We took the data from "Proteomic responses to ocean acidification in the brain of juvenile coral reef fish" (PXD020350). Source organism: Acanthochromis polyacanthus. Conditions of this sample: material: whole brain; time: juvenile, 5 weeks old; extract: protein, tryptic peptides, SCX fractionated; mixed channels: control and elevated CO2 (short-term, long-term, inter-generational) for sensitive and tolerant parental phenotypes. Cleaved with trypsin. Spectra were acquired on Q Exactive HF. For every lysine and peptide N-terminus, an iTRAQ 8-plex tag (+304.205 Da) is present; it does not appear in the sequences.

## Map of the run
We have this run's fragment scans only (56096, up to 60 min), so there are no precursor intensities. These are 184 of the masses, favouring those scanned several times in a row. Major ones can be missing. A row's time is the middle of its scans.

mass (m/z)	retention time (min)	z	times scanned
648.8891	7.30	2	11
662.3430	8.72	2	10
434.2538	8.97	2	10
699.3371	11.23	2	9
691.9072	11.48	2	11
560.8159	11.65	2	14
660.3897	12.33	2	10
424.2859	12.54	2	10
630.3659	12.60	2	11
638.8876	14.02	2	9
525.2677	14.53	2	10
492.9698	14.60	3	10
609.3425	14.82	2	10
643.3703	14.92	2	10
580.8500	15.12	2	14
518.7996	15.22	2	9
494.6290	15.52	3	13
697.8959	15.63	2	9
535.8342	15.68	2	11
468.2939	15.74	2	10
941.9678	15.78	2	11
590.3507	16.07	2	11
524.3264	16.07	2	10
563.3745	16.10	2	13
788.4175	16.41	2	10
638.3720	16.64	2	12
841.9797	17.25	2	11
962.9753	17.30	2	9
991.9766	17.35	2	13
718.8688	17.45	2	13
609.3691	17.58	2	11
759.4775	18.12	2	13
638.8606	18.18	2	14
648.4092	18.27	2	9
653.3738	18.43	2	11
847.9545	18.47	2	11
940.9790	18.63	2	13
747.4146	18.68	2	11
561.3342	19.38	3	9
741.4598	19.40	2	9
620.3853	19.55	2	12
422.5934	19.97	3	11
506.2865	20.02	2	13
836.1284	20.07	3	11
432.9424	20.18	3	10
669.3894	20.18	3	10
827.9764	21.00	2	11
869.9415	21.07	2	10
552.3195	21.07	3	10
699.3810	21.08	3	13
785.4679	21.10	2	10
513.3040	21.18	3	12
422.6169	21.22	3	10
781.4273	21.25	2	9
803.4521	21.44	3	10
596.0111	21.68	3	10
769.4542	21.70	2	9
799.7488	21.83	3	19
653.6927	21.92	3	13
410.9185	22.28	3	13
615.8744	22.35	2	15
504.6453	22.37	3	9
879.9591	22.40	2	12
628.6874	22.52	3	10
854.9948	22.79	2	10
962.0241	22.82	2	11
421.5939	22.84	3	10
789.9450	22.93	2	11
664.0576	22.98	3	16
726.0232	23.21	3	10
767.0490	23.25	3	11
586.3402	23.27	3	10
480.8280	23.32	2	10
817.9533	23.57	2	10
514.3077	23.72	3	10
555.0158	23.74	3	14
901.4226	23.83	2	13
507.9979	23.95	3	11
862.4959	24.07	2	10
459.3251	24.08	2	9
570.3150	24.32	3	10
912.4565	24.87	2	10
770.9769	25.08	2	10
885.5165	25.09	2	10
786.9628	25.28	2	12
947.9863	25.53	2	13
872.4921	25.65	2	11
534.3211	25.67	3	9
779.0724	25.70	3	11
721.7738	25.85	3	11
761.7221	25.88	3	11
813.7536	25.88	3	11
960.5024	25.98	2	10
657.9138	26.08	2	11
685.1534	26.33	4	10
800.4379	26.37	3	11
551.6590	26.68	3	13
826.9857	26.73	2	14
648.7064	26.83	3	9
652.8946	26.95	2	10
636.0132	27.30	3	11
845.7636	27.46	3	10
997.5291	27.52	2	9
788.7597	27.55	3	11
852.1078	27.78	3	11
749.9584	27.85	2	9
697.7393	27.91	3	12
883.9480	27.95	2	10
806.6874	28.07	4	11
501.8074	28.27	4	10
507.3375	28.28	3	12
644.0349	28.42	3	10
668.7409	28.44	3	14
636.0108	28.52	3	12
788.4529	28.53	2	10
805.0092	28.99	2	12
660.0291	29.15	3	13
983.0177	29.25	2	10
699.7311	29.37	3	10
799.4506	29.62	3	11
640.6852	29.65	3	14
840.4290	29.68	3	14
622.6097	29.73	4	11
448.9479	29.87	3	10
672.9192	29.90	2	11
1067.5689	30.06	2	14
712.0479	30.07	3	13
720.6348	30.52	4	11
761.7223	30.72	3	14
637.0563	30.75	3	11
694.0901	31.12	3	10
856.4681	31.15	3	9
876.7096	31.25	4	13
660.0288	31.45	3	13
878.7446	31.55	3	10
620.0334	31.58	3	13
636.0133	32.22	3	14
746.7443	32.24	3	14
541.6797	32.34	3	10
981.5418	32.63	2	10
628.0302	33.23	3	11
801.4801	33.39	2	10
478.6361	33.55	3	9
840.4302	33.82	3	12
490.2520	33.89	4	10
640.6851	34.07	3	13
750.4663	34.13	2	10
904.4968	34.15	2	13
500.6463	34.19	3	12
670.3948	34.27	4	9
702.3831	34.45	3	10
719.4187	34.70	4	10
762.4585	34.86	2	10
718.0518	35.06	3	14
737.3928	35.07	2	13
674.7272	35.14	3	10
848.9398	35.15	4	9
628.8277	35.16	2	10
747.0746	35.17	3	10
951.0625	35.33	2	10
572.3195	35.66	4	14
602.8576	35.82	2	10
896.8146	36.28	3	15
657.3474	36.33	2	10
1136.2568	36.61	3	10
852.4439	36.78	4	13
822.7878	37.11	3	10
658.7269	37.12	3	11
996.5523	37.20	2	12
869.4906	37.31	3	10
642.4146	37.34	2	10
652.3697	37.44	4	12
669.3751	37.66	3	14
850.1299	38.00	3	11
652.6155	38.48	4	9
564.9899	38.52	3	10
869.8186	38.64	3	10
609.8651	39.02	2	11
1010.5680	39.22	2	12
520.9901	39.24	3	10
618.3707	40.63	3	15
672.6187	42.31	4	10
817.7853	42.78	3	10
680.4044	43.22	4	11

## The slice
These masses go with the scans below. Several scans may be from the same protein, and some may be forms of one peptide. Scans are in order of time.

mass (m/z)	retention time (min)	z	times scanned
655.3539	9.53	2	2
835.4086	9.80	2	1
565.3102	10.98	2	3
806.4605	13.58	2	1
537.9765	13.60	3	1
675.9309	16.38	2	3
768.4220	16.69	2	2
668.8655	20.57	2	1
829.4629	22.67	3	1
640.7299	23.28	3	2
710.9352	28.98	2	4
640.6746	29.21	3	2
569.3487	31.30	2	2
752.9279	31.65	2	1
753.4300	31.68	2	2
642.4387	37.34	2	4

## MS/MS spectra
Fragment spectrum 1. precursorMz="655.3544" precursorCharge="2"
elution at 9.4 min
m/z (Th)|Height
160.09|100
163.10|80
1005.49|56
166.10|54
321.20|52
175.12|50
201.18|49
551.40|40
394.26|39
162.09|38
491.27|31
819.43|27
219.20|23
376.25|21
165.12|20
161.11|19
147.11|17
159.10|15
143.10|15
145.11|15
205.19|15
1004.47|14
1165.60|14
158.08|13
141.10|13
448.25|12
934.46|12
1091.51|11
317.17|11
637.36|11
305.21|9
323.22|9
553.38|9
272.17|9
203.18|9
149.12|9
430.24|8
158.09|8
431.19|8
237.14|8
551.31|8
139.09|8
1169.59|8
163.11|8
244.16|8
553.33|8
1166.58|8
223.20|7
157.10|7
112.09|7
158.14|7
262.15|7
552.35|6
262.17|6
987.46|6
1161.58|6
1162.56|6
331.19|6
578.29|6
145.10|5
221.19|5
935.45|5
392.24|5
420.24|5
Ranked matches:
  ADLQTSSQR | highly likely, 90%
Peak annotations: 175.12 = y1 +R | 578.29 = y5 | 819.43 = y7 +LQ | 934.46 = y8 +D | 376.25 = b1 +A | 491.27 = b2 +D | 158.09 = y1-NH3 | 112.09 = imm(R-NH3) | 305.21 = tag ion

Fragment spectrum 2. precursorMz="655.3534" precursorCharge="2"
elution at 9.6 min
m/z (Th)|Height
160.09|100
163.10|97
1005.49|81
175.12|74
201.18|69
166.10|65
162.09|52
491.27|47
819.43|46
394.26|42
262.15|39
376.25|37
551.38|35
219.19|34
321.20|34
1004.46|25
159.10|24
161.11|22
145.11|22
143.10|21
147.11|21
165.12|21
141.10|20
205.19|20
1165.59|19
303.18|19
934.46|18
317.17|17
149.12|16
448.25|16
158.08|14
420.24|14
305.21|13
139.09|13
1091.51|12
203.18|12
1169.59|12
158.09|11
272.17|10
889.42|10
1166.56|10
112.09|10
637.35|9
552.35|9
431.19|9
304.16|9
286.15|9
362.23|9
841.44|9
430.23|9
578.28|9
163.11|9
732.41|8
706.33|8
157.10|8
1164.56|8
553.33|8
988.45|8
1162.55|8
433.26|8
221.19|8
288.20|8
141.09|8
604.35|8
The same precursor as scan 1 and at about the same time. The peaks in common include scan 1's b1, b2, y1, y5, y7 and y8.
Ranked matches:
  ADLQTSSQR | almost certain, 99%
Peak annotations: 175.12 = y1 +R | 303.18 = y2 +Q | 578.28 = y5 +TSS | 706.33 = y6 +Q | 819.43 = y7 +L | 934.46 = y8 +D | 376.25 = b1 +A | 491.27 = b2 +D | 604.35 = b3 +L | 732.41 = b4 +Q | 158.09 = y1-NH3 | 286.15 = y2-NH3 | 112.09 = imm(R-NH3) | 305.21 = tag ion

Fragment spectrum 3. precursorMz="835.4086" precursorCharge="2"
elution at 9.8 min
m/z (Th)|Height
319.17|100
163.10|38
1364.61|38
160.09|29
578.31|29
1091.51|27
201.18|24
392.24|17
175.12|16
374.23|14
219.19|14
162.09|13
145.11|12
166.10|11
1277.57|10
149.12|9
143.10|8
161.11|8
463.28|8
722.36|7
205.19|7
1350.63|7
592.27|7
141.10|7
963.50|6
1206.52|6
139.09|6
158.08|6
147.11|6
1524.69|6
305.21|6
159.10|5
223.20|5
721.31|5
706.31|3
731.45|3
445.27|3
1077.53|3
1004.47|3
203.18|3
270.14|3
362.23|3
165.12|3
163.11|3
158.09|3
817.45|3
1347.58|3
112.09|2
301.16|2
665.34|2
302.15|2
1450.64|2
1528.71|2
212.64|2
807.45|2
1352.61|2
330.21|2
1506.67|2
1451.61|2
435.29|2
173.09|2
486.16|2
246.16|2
Ranked matches: unidentified

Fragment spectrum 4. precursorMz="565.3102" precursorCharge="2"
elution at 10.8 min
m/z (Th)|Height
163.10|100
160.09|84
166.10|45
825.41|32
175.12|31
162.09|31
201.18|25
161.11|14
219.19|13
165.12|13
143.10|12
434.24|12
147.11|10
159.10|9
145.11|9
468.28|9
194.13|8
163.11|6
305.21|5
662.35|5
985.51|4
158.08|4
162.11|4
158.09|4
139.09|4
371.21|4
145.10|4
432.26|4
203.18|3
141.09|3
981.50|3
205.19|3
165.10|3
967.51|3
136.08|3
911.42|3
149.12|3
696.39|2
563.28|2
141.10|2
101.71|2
Ranked matches:
  YVETSAR | highly likely, 90%
Peak annotations: 175.12 = y1 +R | 434.24 = y4 +TSA | 563.28 = y5 +E | 662.35 = y6 +V | 468.28 = b1 +Y | 696.39 = b3 +VE | 158.09 = y1-NH3 | 136.08 = imm(Y) | 305.21 = tag ion

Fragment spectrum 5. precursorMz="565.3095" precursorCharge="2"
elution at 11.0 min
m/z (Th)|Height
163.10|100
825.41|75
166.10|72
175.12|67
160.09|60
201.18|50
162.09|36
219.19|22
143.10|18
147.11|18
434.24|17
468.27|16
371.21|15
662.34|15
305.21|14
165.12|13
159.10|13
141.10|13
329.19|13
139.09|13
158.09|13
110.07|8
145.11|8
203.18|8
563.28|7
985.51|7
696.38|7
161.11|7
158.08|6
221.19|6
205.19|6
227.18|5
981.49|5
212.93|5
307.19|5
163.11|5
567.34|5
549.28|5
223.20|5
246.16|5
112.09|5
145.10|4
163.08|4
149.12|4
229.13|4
The same precursor as scan 4 and at about the same time. Recurring here: scan 4's b1, b3, y1, y4, y5 and y6.
Ranked matches:
  YVETSAR | almost certain, 99%
Peak annotations: 175.12 = y1 +R | 246.16 = y2 +A | 434.24 = y4 +TS | 563.28 = y5 +E | 662.34 = y6 +V | 468.27 = b1 +Y | 567.34 = b2 +V | 696.38 = b3 +E | 158.09 = y1-NH3 | 229.13 = y2-NH3 | 112.09 = imm(R-NH3)

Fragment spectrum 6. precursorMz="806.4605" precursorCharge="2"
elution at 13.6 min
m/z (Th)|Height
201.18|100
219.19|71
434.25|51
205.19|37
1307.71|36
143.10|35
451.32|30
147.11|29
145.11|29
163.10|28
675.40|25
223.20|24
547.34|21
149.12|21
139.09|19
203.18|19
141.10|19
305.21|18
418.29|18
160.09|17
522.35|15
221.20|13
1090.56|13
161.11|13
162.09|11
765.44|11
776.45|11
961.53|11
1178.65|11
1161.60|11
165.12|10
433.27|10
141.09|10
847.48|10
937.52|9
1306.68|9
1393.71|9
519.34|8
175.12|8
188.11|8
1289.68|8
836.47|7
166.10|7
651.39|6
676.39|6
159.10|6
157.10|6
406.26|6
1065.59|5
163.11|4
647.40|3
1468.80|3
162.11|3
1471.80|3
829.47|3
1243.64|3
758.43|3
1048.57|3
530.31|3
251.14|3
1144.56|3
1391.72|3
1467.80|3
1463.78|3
Ranked matches:
  ELQTANEAK | almost certain, 99%
Peak annotations: 451.32 = y1 +K | 522.35 = y2 +A | 651.39 = y3 +E | 765.44 = y4 +N | 836.47 = y5 +A | 937.52 = y6 +T | 1065.59 = y7 +Q | 1178.65 = y8 +L | 434.25 = b1 +E | 547.34 = b2 +L | 675.40 = b3 +Q | 776.45 = b4 +T | 847.48 = b5 +A | 961.53 = b6 +N | 1090.56 = b7 +E | 1161.60 = b8 +A | 758.43 = b4-H2O | 829.47 = b5-H2O | 1144.56 = b8-NH3 | 406.26 = a1 | 519.34 = a2 | 647.40 = a3 | 305.21 = tag ion

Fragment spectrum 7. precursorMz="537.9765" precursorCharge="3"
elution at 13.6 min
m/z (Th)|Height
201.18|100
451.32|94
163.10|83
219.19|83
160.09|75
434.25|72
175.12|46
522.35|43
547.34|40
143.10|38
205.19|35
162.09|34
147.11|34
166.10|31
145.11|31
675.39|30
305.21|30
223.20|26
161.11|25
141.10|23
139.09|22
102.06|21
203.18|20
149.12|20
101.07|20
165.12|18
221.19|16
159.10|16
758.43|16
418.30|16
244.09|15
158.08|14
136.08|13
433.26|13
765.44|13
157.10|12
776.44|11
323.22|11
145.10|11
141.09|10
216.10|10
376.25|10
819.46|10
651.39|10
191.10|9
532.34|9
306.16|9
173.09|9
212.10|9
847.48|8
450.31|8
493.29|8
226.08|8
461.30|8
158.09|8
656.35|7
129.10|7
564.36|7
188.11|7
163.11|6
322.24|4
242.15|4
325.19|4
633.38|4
The same neutral mass as scan 6, in a different charge state and at about the same time. Recurring here: that scan's b2, b3, b4, b5, y1, y2, y3 and y4.
Ranked matches:
  ELQTANEAK | almost certain, 99%
Peak annotations: 451.32 = y1 +K | 522.35 = y2 +A | 651.39 = y3 +E | 765.44 = y4 +N | 434.25 = b1 +E | 547.34 = b2 +L | 675.39 = b3 +Q | 776.44 = b4 +T | 847.48 = b5 +A | 633.38 = y3-H2O | 819.46 = y5-NH3 | 758.43 = b4-H2O | 101.07 = imm(Q) | 102.06 = imm(E) | 305.21 = tag ion

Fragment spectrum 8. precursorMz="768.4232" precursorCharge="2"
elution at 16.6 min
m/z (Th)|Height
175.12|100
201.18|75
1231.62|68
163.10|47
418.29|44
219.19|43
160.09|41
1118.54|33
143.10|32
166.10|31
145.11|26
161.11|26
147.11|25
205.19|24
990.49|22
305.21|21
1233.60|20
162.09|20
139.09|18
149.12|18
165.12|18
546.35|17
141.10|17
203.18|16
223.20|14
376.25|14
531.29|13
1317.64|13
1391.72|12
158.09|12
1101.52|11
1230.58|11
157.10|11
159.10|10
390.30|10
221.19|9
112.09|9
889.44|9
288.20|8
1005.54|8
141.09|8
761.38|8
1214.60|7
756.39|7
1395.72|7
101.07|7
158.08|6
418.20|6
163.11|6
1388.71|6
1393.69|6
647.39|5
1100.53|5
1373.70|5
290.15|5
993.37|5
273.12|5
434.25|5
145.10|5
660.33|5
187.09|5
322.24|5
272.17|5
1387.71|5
Ranked matches:
  LQTQTELQDR | almost certain, 99%
Peak annotations: 175.12 = y1 +R | 290.15 = y2 +D | 418.20 = y3 +Q | 531.29 = y4 +L | 660.33 = y5 +E | 761.38 = y6 +T | 889.44 = y7 +Q | 990.49 = y8 +T | 1118.54 = y9 +Q | 418.29 = b1 +L | 546.35 = b2 +Q | 1005.54 = b6 | 158.09 = y1-NH3 | 273.12 = y2-NH3 | 1100.53 = y9-H2O | 1101.52 = y9-NH3 | 390.30 = a1 | 101.07 = imm(Q) | 112.09 = imm(R-NH3) | 305.21 = tag ion

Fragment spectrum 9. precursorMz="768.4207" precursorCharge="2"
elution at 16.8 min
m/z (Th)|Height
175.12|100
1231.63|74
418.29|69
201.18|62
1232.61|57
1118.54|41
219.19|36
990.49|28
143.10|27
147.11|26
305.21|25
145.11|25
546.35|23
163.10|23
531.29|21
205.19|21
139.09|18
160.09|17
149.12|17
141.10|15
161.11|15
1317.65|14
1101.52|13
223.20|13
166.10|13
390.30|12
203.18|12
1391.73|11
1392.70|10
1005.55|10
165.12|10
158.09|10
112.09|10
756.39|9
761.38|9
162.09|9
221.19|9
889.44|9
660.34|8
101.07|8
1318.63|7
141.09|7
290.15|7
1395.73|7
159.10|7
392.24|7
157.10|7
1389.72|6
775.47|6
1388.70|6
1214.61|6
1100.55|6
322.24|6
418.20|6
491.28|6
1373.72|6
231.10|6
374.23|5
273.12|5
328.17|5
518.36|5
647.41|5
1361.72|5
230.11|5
The same precursor as scan 8 and at about the same time. Shared peaks include that scan's y2, y3, y4, y5, y6, y7, y8 and y9.
Ranked matches:
  LQTQTELQDR | almost certain, 99%
Peak annotations: 175.12 = y1 +R | 290.15 = y2 +D | 418.20 = y3 +Q | 531.29 = y4 +L | 660.34 = y5 +E | 761.38 = y6 +T | 889.44 = y7 +Q | 990.49 = y8 +T | 1118.54 = y9 +Q | 418.29 = b1 +L | 546.35 = b2 +Q | 647.41 = b3 +T | 775.47 = b4 +Q | 1005.55 = b6 +TE | 1361.72 = b9 +LQD | 158.09 = y1-NH3 | 273.12 = y2-NH3 | 1101.52 = y9-NH3 | 390.30 = a1 | 518.36 = a2 | 101.07 = imm(Q) | 112.09 = imm(R-NH3)

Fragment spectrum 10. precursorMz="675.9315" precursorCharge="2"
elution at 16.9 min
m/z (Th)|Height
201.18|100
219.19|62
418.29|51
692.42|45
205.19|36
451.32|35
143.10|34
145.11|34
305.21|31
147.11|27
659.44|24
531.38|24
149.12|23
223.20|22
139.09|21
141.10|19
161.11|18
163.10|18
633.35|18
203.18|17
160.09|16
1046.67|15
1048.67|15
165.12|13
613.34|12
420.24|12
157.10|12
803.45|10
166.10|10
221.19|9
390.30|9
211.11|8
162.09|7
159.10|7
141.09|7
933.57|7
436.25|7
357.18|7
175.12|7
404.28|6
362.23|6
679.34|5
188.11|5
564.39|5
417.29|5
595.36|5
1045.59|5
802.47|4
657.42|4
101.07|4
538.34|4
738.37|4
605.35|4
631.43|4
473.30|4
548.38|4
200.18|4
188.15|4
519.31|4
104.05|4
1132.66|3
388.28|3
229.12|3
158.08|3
Ranked matches:
  LIQPGSK | highly likely, 85%
Peak annotations: 451.32 = y1 +K | 538.34 = y2 +S | 595.36 = y3 +G | 692.42 = y4 +P | 933.57 = y6 +IQ | 418.29 = b1 +L | 531.38 = b2 +I | 659.44 = b3 +Q | 802.47 = y5-H2O | 803.45 = y5-NH3 | 390.30 = a1 | 631.43 = a3 | 101.07 = imm(Q) | 305.21 = tag ion

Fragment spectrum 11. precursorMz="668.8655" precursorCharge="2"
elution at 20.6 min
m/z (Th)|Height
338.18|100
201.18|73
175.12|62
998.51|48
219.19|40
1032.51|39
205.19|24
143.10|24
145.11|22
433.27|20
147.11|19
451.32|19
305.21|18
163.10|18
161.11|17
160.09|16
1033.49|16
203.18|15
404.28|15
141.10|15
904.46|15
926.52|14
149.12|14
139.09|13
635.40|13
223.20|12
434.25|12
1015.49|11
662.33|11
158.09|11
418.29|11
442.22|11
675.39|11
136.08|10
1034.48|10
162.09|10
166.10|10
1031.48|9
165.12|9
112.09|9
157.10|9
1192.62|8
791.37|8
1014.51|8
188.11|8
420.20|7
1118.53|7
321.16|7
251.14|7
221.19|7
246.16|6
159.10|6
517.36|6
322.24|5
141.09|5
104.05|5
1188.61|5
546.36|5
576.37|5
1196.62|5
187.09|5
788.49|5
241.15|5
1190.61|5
Ranked matches:
  QLELENMR | almost certain, 99%
Peak annotations: 175.12 = y1 +R | 420.20 = y3 +NM | 662.33 = y5 +LE | 791.37 = y6 +E | 904.46 = y7 +L | 433.27 = b1 +Q | 546.36 = b2 +L | 675.39 = b3 +E | 788.49 = b4 +L | 158.09 = y1-NH3 | 104.05 = imm(M) | 112.09 = imm(R-NH3) | 305.21 = tag ion

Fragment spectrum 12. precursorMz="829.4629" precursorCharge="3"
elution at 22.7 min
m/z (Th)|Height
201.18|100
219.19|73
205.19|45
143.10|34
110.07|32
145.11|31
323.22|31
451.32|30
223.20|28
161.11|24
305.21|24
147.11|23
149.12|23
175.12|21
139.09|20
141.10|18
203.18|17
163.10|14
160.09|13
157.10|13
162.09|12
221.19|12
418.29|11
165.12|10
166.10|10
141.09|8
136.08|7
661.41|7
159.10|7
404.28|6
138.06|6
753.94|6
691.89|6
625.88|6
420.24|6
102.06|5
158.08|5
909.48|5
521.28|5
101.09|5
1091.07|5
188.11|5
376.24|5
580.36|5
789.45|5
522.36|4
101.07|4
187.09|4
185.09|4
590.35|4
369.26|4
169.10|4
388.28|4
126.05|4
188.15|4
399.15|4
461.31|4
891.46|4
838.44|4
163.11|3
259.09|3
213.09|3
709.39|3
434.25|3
Ranked matches:
  KALEEAAANAAEEEK | highly likely, 90%
Peak annotations: 451.32 = y1 +K | 580.36 = y2 +E | 709.39 = y3 +E | 838.44 = y4 +E | 909.48 = y5 +A | 369.26 = b1^2 +K | 461.31 = b3^2 +AL | 590.35 = b5^2 +EE | 625.88 = b6^2 +A | 661.41 = b7^2 +A | 753.94 = b9^2 +AN | 789.45 = b10^2 +A | 891.46 = y5-H2O | 102.06 = imm(E) | 305.21 = tag ion

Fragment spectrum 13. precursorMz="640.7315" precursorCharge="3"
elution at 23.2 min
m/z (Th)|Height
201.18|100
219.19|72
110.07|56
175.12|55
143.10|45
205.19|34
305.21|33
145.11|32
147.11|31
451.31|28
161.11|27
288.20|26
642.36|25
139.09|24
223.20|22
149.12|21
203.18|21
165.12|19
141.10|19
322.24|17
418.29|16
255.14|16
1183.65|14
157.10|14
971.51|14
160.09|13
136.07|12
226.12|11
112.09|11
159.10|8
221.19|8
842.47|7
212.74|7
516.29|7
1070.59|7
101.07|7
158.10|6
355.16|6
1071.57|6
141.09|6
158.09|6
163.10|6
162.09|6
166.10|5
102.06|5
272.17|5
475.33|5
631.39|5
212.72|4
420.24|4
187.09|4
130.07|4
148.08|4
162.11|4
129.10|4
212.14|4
Ranked matches:
  KLVESLPQEIR | almost certain, 99%
Peak annotations: 175.12 = y1 +R | 288.20 = y2 +I | 642.36 = y5 +PQE | 842.47 = y7 +SL | 971.51 = y8 +E | 1070.59 = y9 +V | 1183.65 = y10 +L | 475.33 = b3^2 +KLV | 158.09 = y1-NH3 | 631.39 = b6-NH3^2 | 101.07 = imm(Q) | 102.06 = imm(E) | 112.09 = imm(R-NH3) | 305.21 = tag ion

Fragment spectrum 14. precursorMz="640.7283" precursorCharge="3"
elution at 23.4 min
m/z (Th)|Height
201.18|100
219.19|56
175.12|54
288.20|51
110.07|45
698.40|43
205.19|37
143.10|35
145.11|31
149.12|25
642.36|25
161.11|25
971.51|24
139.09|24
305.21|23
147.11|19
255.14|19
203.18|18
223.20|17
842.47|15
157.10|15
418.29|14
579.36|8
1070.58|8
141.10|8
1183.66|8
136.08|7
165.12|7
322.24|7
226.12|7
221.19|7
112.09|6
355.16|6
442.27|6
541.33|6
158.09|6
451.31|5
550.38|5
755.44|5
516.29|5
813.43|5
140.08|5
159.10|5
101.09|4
The same precursor as scan 13 and at about the same time. The peaks in common include scan 13's y1, y2, y5, y7, y8, y9 and y10.
Ranked matches:
  KLVESLPQEIR | almost certain, 99%
Peak annotations: 175.12 = y1 +R | 288.20 = y2 +I | 642.36 = y5 +PQE | 755.44 = y6 +L | 842.47 = y7 +S | 971.51 = y8 +E | 1070.58 = y9 +V | 1183.66 = y10 +L | 158.09 = y1-NH3 | 355.16 = internal-PQE | 112.09 = imm(R-NH3)

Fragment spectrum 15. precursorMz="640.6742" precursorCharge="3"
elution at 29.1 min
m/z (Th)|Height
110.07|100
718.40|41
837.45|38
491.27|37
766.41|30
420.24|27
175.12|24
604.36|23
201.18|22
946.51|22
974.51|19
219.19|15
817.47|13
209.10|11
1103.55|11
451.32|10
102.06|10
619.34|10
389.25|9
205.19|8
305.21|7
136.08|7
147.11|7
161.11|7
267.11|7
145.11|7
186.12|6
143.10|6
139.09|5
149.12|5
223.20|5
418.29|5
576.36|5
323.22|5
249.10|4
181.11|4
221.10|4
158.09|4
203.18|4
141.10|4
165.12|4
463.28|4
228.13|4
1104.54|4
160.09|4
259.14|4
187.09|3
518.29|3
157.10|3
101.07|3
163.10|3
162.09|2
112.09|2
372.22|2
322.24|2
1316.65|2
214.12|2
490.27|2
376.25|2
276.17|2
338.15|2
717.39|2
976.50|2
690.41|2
Ranked matches:
  DAINVEHAFTELTR | almost certain, 99%
Peak annotations: 175.12 = y1 +R | 276.17 = y2 +T | 389.25 = y3 +L | 518.29 = y4 +E | 619.34 = y5 +T | 766.41 = y6 +F | 837.45 = y7 +A | 974.51 = y8 +H | 1103.55 = y9 +E | 1316.65 = y11 +NV | 420.24 = b1 +D | 491.27 = b2 +A | 604.36 = b3 +I | 718.40 = b4 +N | 817.47 = b5 +V | 946.51 = b6 +E | 158.09 = y1-NH3 | 259.14 = y2-NH3 | 372.22 = y3-NH3 | 186.12 = y3-H2O^2 | 463.28 = a2 | 576.36 = a3 | 690.41 = a4 | 181.11 = internal-HA-CO | 209.10 = internal-HA | 214.12 = internal-NV | 228.13 = internal-IN | 249.10 = internal-EH-H2O | 267.11 = internal-EH | 102.06 = imm(E) | 110.07 = imm(H) | 112.09 = imm(R-NH3)

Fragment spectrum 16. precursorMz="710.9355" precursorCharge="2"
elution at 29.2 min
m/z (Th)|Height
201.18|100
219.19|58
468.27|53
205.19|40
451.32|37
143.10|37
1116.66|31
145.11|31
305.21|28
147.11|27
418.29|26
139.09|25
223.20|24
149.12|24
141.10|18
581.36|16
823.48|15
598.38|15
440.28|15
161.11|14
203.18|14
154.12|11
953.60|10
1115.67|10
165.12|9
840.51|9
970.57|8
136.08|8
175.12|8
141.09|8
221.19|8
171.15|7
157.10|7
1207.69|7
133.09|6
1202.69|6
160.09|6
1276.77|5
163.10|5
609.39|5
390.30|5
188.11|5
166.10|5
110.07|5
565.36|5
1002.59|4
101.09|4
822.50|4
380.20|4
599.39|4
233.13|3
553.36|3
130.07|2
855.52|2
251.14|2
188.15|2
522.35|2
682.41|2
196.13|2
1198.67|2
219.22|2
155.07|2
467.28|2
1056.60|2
Ranked matches: no reliable match

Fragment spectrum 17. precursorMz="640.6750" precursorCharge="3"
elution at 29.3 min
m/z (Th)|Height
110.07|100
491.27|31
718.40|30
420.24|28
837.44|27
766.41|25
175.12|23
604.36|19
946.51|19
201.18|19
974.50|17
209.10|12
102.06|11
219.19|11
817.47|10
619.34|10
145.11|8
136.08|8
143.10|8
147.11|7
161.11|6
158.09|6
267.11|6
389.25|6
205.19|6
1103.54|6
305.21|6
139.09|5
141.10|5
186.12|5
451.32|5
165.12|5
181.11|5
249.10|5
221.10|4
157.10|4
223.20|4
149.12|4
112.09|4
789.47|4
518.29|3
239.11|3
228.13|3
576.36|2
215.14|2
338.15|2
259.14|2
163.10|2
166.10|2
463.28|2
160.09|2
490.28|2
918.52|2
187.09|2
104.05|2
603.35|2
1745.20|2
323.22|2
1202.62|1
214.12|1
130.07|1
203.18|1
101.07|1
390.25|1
The same precursor as scan 15 and at about the same time. Shared peaks include scan 15's y1, y3, y4, y5, y6, y7, y8 and y9.
Ranked matches:
  DAINVEHAFTELTR | almost certain, 99%
Peak annotations: 175.12 = y1 +R | 389.25 = y3 +LT | 518.29 = y4 +E | 619.34 = y5 +T | 766.41 = y6 +F | 837.44 = y7 +A | 974.50 = y8 +H | 1103.54 = y9 +E | 1202.62 = y10 +V | 420.24 = b1 +D | 491.27 = b2 +A | 604.36 = b3 +I | 718.40 = b4 +N | 817.47 = b5 +V | 946.51 = b6 +E | 158.09 = y1-NH3 | 259.14 = y2-NH3 | 186.12 = y3-H2O^2 | 463.28 = a2 | 576.36 = a3 | 789.47 = a5 | 918.52 = a6 | 181.11 = internal-HA-CO | 209.10 = internal-HA | 214.12 = internal-NV | 215.14 = internal-LT | 228.13 = internal-IN | 239.11 = internal-EH-CO | 249.10 = internal-EH-H2O | 267.11 = internal-EH | 102.06 = imm(E) | 110.07 = imm(H) | 112.09 = imm(R-NH3) | 305.21 = tag ion

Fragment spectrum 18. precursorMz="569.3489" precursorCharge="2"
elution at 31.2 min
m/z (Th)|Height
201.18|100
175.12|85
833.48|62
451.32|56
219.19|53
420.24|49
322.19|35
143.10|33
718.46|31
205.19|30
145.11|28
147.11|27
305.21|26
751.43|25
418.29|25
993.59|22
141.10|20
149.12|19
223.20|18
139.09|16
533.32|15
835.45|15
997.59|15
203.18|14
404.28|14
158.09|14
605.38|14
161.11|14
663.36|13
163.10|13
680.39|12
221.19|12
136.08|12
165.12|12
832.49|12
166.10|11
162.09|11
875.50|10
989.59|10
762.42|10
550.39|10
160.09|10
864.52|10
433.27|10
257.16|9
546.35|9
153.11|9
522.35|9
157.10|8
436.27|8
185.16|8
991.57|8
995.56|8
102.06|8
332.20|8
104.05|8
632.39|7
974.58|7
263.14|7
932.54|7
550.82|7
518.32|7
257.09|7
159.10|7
Ranked matches:
  DIFALVR | almost certain, 99%
Peak annotations: 175.12 = y1 +R | 605.38 = y5 | 718.46 = y6 +I | 420.24 = b1 +D | 533.32 = b2 +I | 680.39 = b3 +F | 751.43 = b4 +A | 864.52 = b5 +L | 158.09 = y1-NH3 | 257.16 = y2-NH3 | 332.20 = internal-IFA

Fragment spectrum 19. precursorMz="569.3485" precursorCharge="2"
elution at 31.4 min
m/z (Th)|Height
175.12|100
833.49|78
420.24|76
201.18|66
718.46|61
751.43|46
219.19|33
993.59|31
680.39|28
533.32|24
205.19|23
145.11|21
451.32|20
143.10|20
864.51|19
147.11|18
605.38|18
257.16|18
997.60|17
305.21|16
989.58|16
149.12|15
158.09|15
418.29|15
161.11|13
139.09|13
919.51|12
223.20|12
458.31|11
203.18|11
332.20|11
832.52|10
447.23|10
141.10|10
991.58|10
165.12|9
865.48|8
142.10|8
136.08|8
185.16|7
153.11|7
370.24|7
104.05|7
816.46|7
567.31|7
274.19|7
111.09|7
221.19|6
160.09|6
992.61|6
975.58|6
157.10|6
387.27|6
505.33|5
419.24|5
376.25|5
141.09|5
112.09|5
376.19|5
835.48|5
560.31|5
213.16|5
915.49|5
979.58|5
The same precursor as scan 18 and at about the same time. The peaks in common include scan 18's b1, b2, b3, b4, b5, y1, y5 and y6.
Ranked matches:
  DIFALVR | almost certain, 99%
Peak annotations: 175.12 = y1 +R | 274.19 = y2 +V | 387.27 = y3 +L | 458.31 = y4 +A | 605.38 = y5 +F | 718.46 = y6 +I | 420.24 = b1 +D | 533.32 = b2 +I | 680.39 = b3 +F | 751.43 = b4 +A | 864.51 = b5 +L | 158.09 = y1-NH3 | 257.16 = y2-NH3 | 370.24 = y3-NH3 | 505.33 = a2 | 185.16 = internal-LV-CO | 213.16 = internal-LV | 332.20 = internal-IFA | 112.09 = imm(R-NH3) | 305.21 = tag ion

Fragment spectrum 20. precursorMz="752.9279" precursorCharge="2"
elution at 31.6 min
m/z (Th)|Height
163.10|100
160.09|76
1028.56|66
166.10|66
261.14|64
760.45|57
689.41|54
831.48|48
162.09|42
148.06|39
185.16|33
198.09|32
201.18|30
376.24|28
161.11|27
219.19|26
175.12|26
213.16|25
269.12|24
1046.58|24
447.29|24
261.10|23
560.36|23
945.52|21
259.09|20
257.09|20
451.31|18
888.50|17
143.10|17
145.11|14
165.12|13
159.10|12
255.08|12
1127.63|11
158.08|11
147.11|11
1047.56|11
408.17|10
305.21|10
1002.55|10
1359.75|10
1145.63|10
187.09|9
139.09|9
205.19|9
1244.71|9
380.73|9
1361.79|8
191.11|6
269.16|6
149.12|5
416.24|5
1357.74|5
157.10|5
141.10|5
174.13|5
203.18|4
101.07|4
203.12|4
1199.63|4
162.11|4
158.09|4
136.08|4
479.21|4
Ranked matches:
  AALEAAGGTVVLE | almost certain, 99%
Peak annotations: 148.06 = y1 +E | 261.14 = y2 +L | 376.24 = b1 +A | 447.29 = b2 +A | 560.36 = b3 +L | 689.41 = b4 +E | 760.45 = b5 +A | 831.48 = b6 +A | 888.50 = b7 +G | 945.52 = b8 +G | 1046.58 = b9 +T | 1145.63 = b10 +V | 1244.71 = b11 +V | 1028.56 = b9-H2O | 1127.63 = b10-H2O | 305.21 = tag ion

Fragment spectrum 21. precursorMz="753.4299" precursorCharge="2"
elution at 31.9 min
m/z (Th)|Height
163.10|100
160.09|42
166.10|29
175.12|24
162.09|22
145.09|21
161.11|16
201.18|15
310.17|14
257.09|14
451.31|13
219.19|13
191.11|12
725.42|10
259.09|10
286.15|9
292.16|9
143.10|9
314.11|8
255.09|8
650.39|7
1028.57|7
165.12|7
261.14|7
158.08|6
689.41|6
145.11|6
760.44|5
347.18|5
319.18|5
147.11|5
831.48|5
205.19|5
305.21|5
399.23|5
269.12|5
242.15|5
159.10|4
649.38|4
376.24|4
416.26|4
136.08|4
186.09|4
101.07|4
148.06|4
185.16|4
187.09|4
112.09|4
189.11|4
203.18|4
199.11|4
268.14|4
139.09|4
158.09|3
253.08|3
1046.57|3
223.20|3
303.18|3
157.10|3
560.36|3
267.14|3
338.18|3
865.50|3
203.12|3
Ranked matches:
  AALEAAGGTVVLE isolated at M+1 | highly likely, 90%
Peak annotations: 148.06 = y1 +E | 261.14 = y2 +L | 376.24 = b1 +A | 560.36 = b3 +AL | 689.41 = b4 +E | 760.44 = b5 +A | 831.48 = b6 +A | 1046.57 = b9 +GGT | 1028.57 = b9-H2O | 305.21 = tag ion

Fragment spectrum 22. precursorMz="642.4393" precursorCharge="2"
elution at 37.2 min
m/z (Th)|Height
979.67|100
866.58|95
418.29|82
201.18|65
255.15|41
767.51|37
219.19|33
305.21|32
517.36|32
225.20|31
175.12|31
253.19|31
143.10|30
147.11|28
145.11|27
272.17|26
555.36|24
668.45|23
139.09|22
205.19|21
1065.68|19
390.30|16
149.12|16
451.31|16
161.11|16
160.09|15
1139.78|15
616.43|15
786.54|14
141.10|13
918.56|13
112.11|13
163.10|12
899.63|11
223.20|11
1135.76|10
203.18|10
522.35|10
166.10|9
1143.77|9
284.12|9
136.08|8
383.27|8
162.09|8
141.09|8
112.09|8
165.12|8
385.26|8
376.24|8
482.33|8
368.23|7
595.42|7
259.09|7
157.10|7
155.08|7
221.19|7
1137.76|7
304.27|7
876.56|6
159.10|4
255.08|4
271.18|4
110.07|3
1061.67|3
Ranked matches:
  IVVLGLLPR | almost certain, 99%
Peak annotations: 175.12 = y1 +R | 272.17 = y2 +P | 385.26 = y3 +L | 555.36 = y5 +GL | 668.45 = y6 +L | 767.51 = y7 +V | 866.58 = y8 +V | 418.29 = b1 +I | 517.36 = b2 +V | 616.43 = b3 +V | 786.54 = b5 +LG | 899.63 = b6 +L | 255.15 = y2-NH3 | 368.23 = y3-NH3 | 390.30 = a1 | 383.27 = internal-VLGL | 112.09 = imm(R-NH3) | 305.21 = tag ion

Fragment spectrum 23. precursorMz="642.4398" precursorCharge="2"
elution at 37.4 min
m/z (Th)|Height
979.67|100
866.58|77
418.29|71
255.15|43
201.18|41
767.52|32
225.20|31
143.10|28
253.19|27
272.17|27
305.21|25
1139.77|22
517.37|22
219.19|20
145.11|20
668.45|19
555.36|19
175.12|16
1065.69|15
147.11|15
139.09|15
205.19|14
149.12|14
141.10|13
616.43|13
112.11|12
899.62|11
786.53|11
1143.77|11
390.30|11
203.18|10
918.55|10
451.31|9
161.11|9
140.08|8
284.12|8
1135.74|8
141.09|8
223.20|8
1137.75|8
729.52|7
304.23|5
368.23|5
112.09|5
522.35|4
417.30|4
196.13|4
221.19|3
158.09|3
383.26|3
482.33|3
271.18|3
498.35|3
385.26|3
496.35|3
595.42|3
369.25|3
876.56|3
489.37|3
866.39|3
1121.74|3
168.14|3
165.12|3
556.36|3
Same precursor as scan 22 and at about the same time. Recurring here: that scan's b6, y1, y2, y3, y5, y6, y7 and y8.
Ranked matches:
  IVVLGLLPR | almost certain, 99%
Peak annotations: 175.12 = y1 +R | 272.17 = y2 +P | 385.26 = y3 +L | 498.35 = y4 +L | 555.36 = y5 +G | 668.45 = y6 +L | 767.52 = y7 +V | 866.58 = y8 +V | 418.29 = b1 +I | 517.37 = b2 +V | 616.43 = b3 +V | 729.52 = b4 +L | 786.53 = b5 +G | 899.62 = b6 +L | 158.09 = y1-NH3 | 255.15 = y2-NH3 | 368.23 = y3-NH3 | 390.30 = a1 | 489.37 = a2 | 369.25 = internal-VVLG | 383.26 = internal-VLGL | 112.09 = imm(R-NH3) | 305.21 = tag ion

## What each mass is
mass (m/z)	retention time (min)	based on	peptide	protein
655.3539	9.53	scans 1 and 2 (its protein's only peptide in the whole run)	ADLQTSSQR	Trafficking protein particle complex subunit 13 (A0A3Q1H4F1) (rests on one peptide)
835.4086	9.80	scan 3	unknown	-
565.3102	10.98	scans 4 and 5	YVETSAR	RAB39B, member RAS oncogene family (A0A3Q1F8X1)
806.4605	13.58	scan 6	ELQTANEAK	Switch-associated protein 70 (A0A3Q1EYH4)
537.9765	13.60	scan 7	ELQTANEAK	Switch-associated protein 70 (A0A3Q1EYH4)
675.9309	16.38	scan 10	LIQPGSK	Switch-associated protein 70 (A0A3Q1EYH4)
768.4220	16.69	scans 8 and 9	LQTQTELQDR	Switch-associated protein 70 (A0A3Q1EYH4)
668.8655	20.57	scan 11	QLELENMR	Switch-associated protein 70 (A0A3Q1EYH4)
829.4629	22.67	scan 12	KALEEAAANAAEEEK	Switch-associated protein 70 (A0A3Q1EYH4)
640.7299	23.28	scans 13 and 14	KLVESLPQEIR	Large ribosomal subunit protein bL12m (A0A3Q1EGI4)
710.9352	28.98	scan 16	unknown	-
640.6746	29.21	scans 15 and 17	DAINVEHAFTELTR	RAB39B, member RAS oncogene family (A0A3Q1F8X1)
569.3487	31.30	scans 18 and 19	DIFALVR	RAB39B, member RAS oncogene family (A0A3Q1F8X1)
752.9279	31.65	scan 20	AALEAAGGTVVLE	Large ribosomal subunit protein bL12m (A0A3Q1EGI4)
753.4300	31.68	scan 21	AALEAAGGTVVLE isolated at M+1	Large ribosomal subunit protein bL12m (A0A3Q1EGI4)
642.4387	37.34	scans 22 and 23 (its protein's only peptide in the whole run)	IVVLGLLPR	Platelet-activating factor acetylhydrolase IB subunit alpha2 (A0A3Q1FD08) (rests on one peptide)

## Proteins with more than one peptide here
- Scans 4, 5, 15, 17, 18 and 19: 3 peptides of RAB39B, member RAS oncogene family (A0A3Q1F8X1). These scans cover residues 149-176 of its 213 residues.
- Scans 6, 7, 8, 9, 10, 11 and 12: 5 peptides of Switch-associated protein 70 (A0A3Q1EYH4). These scans cover residues 342-373, 376-385 and 546-552 of its 588 residues.
- Scans 13, 14, 20 and 21: 2 peptides of Large ribosomal subunit protein bL12m (A0A3Q1EGI4). These scans cover residues 159-169 and 182-194 of its 194 residues.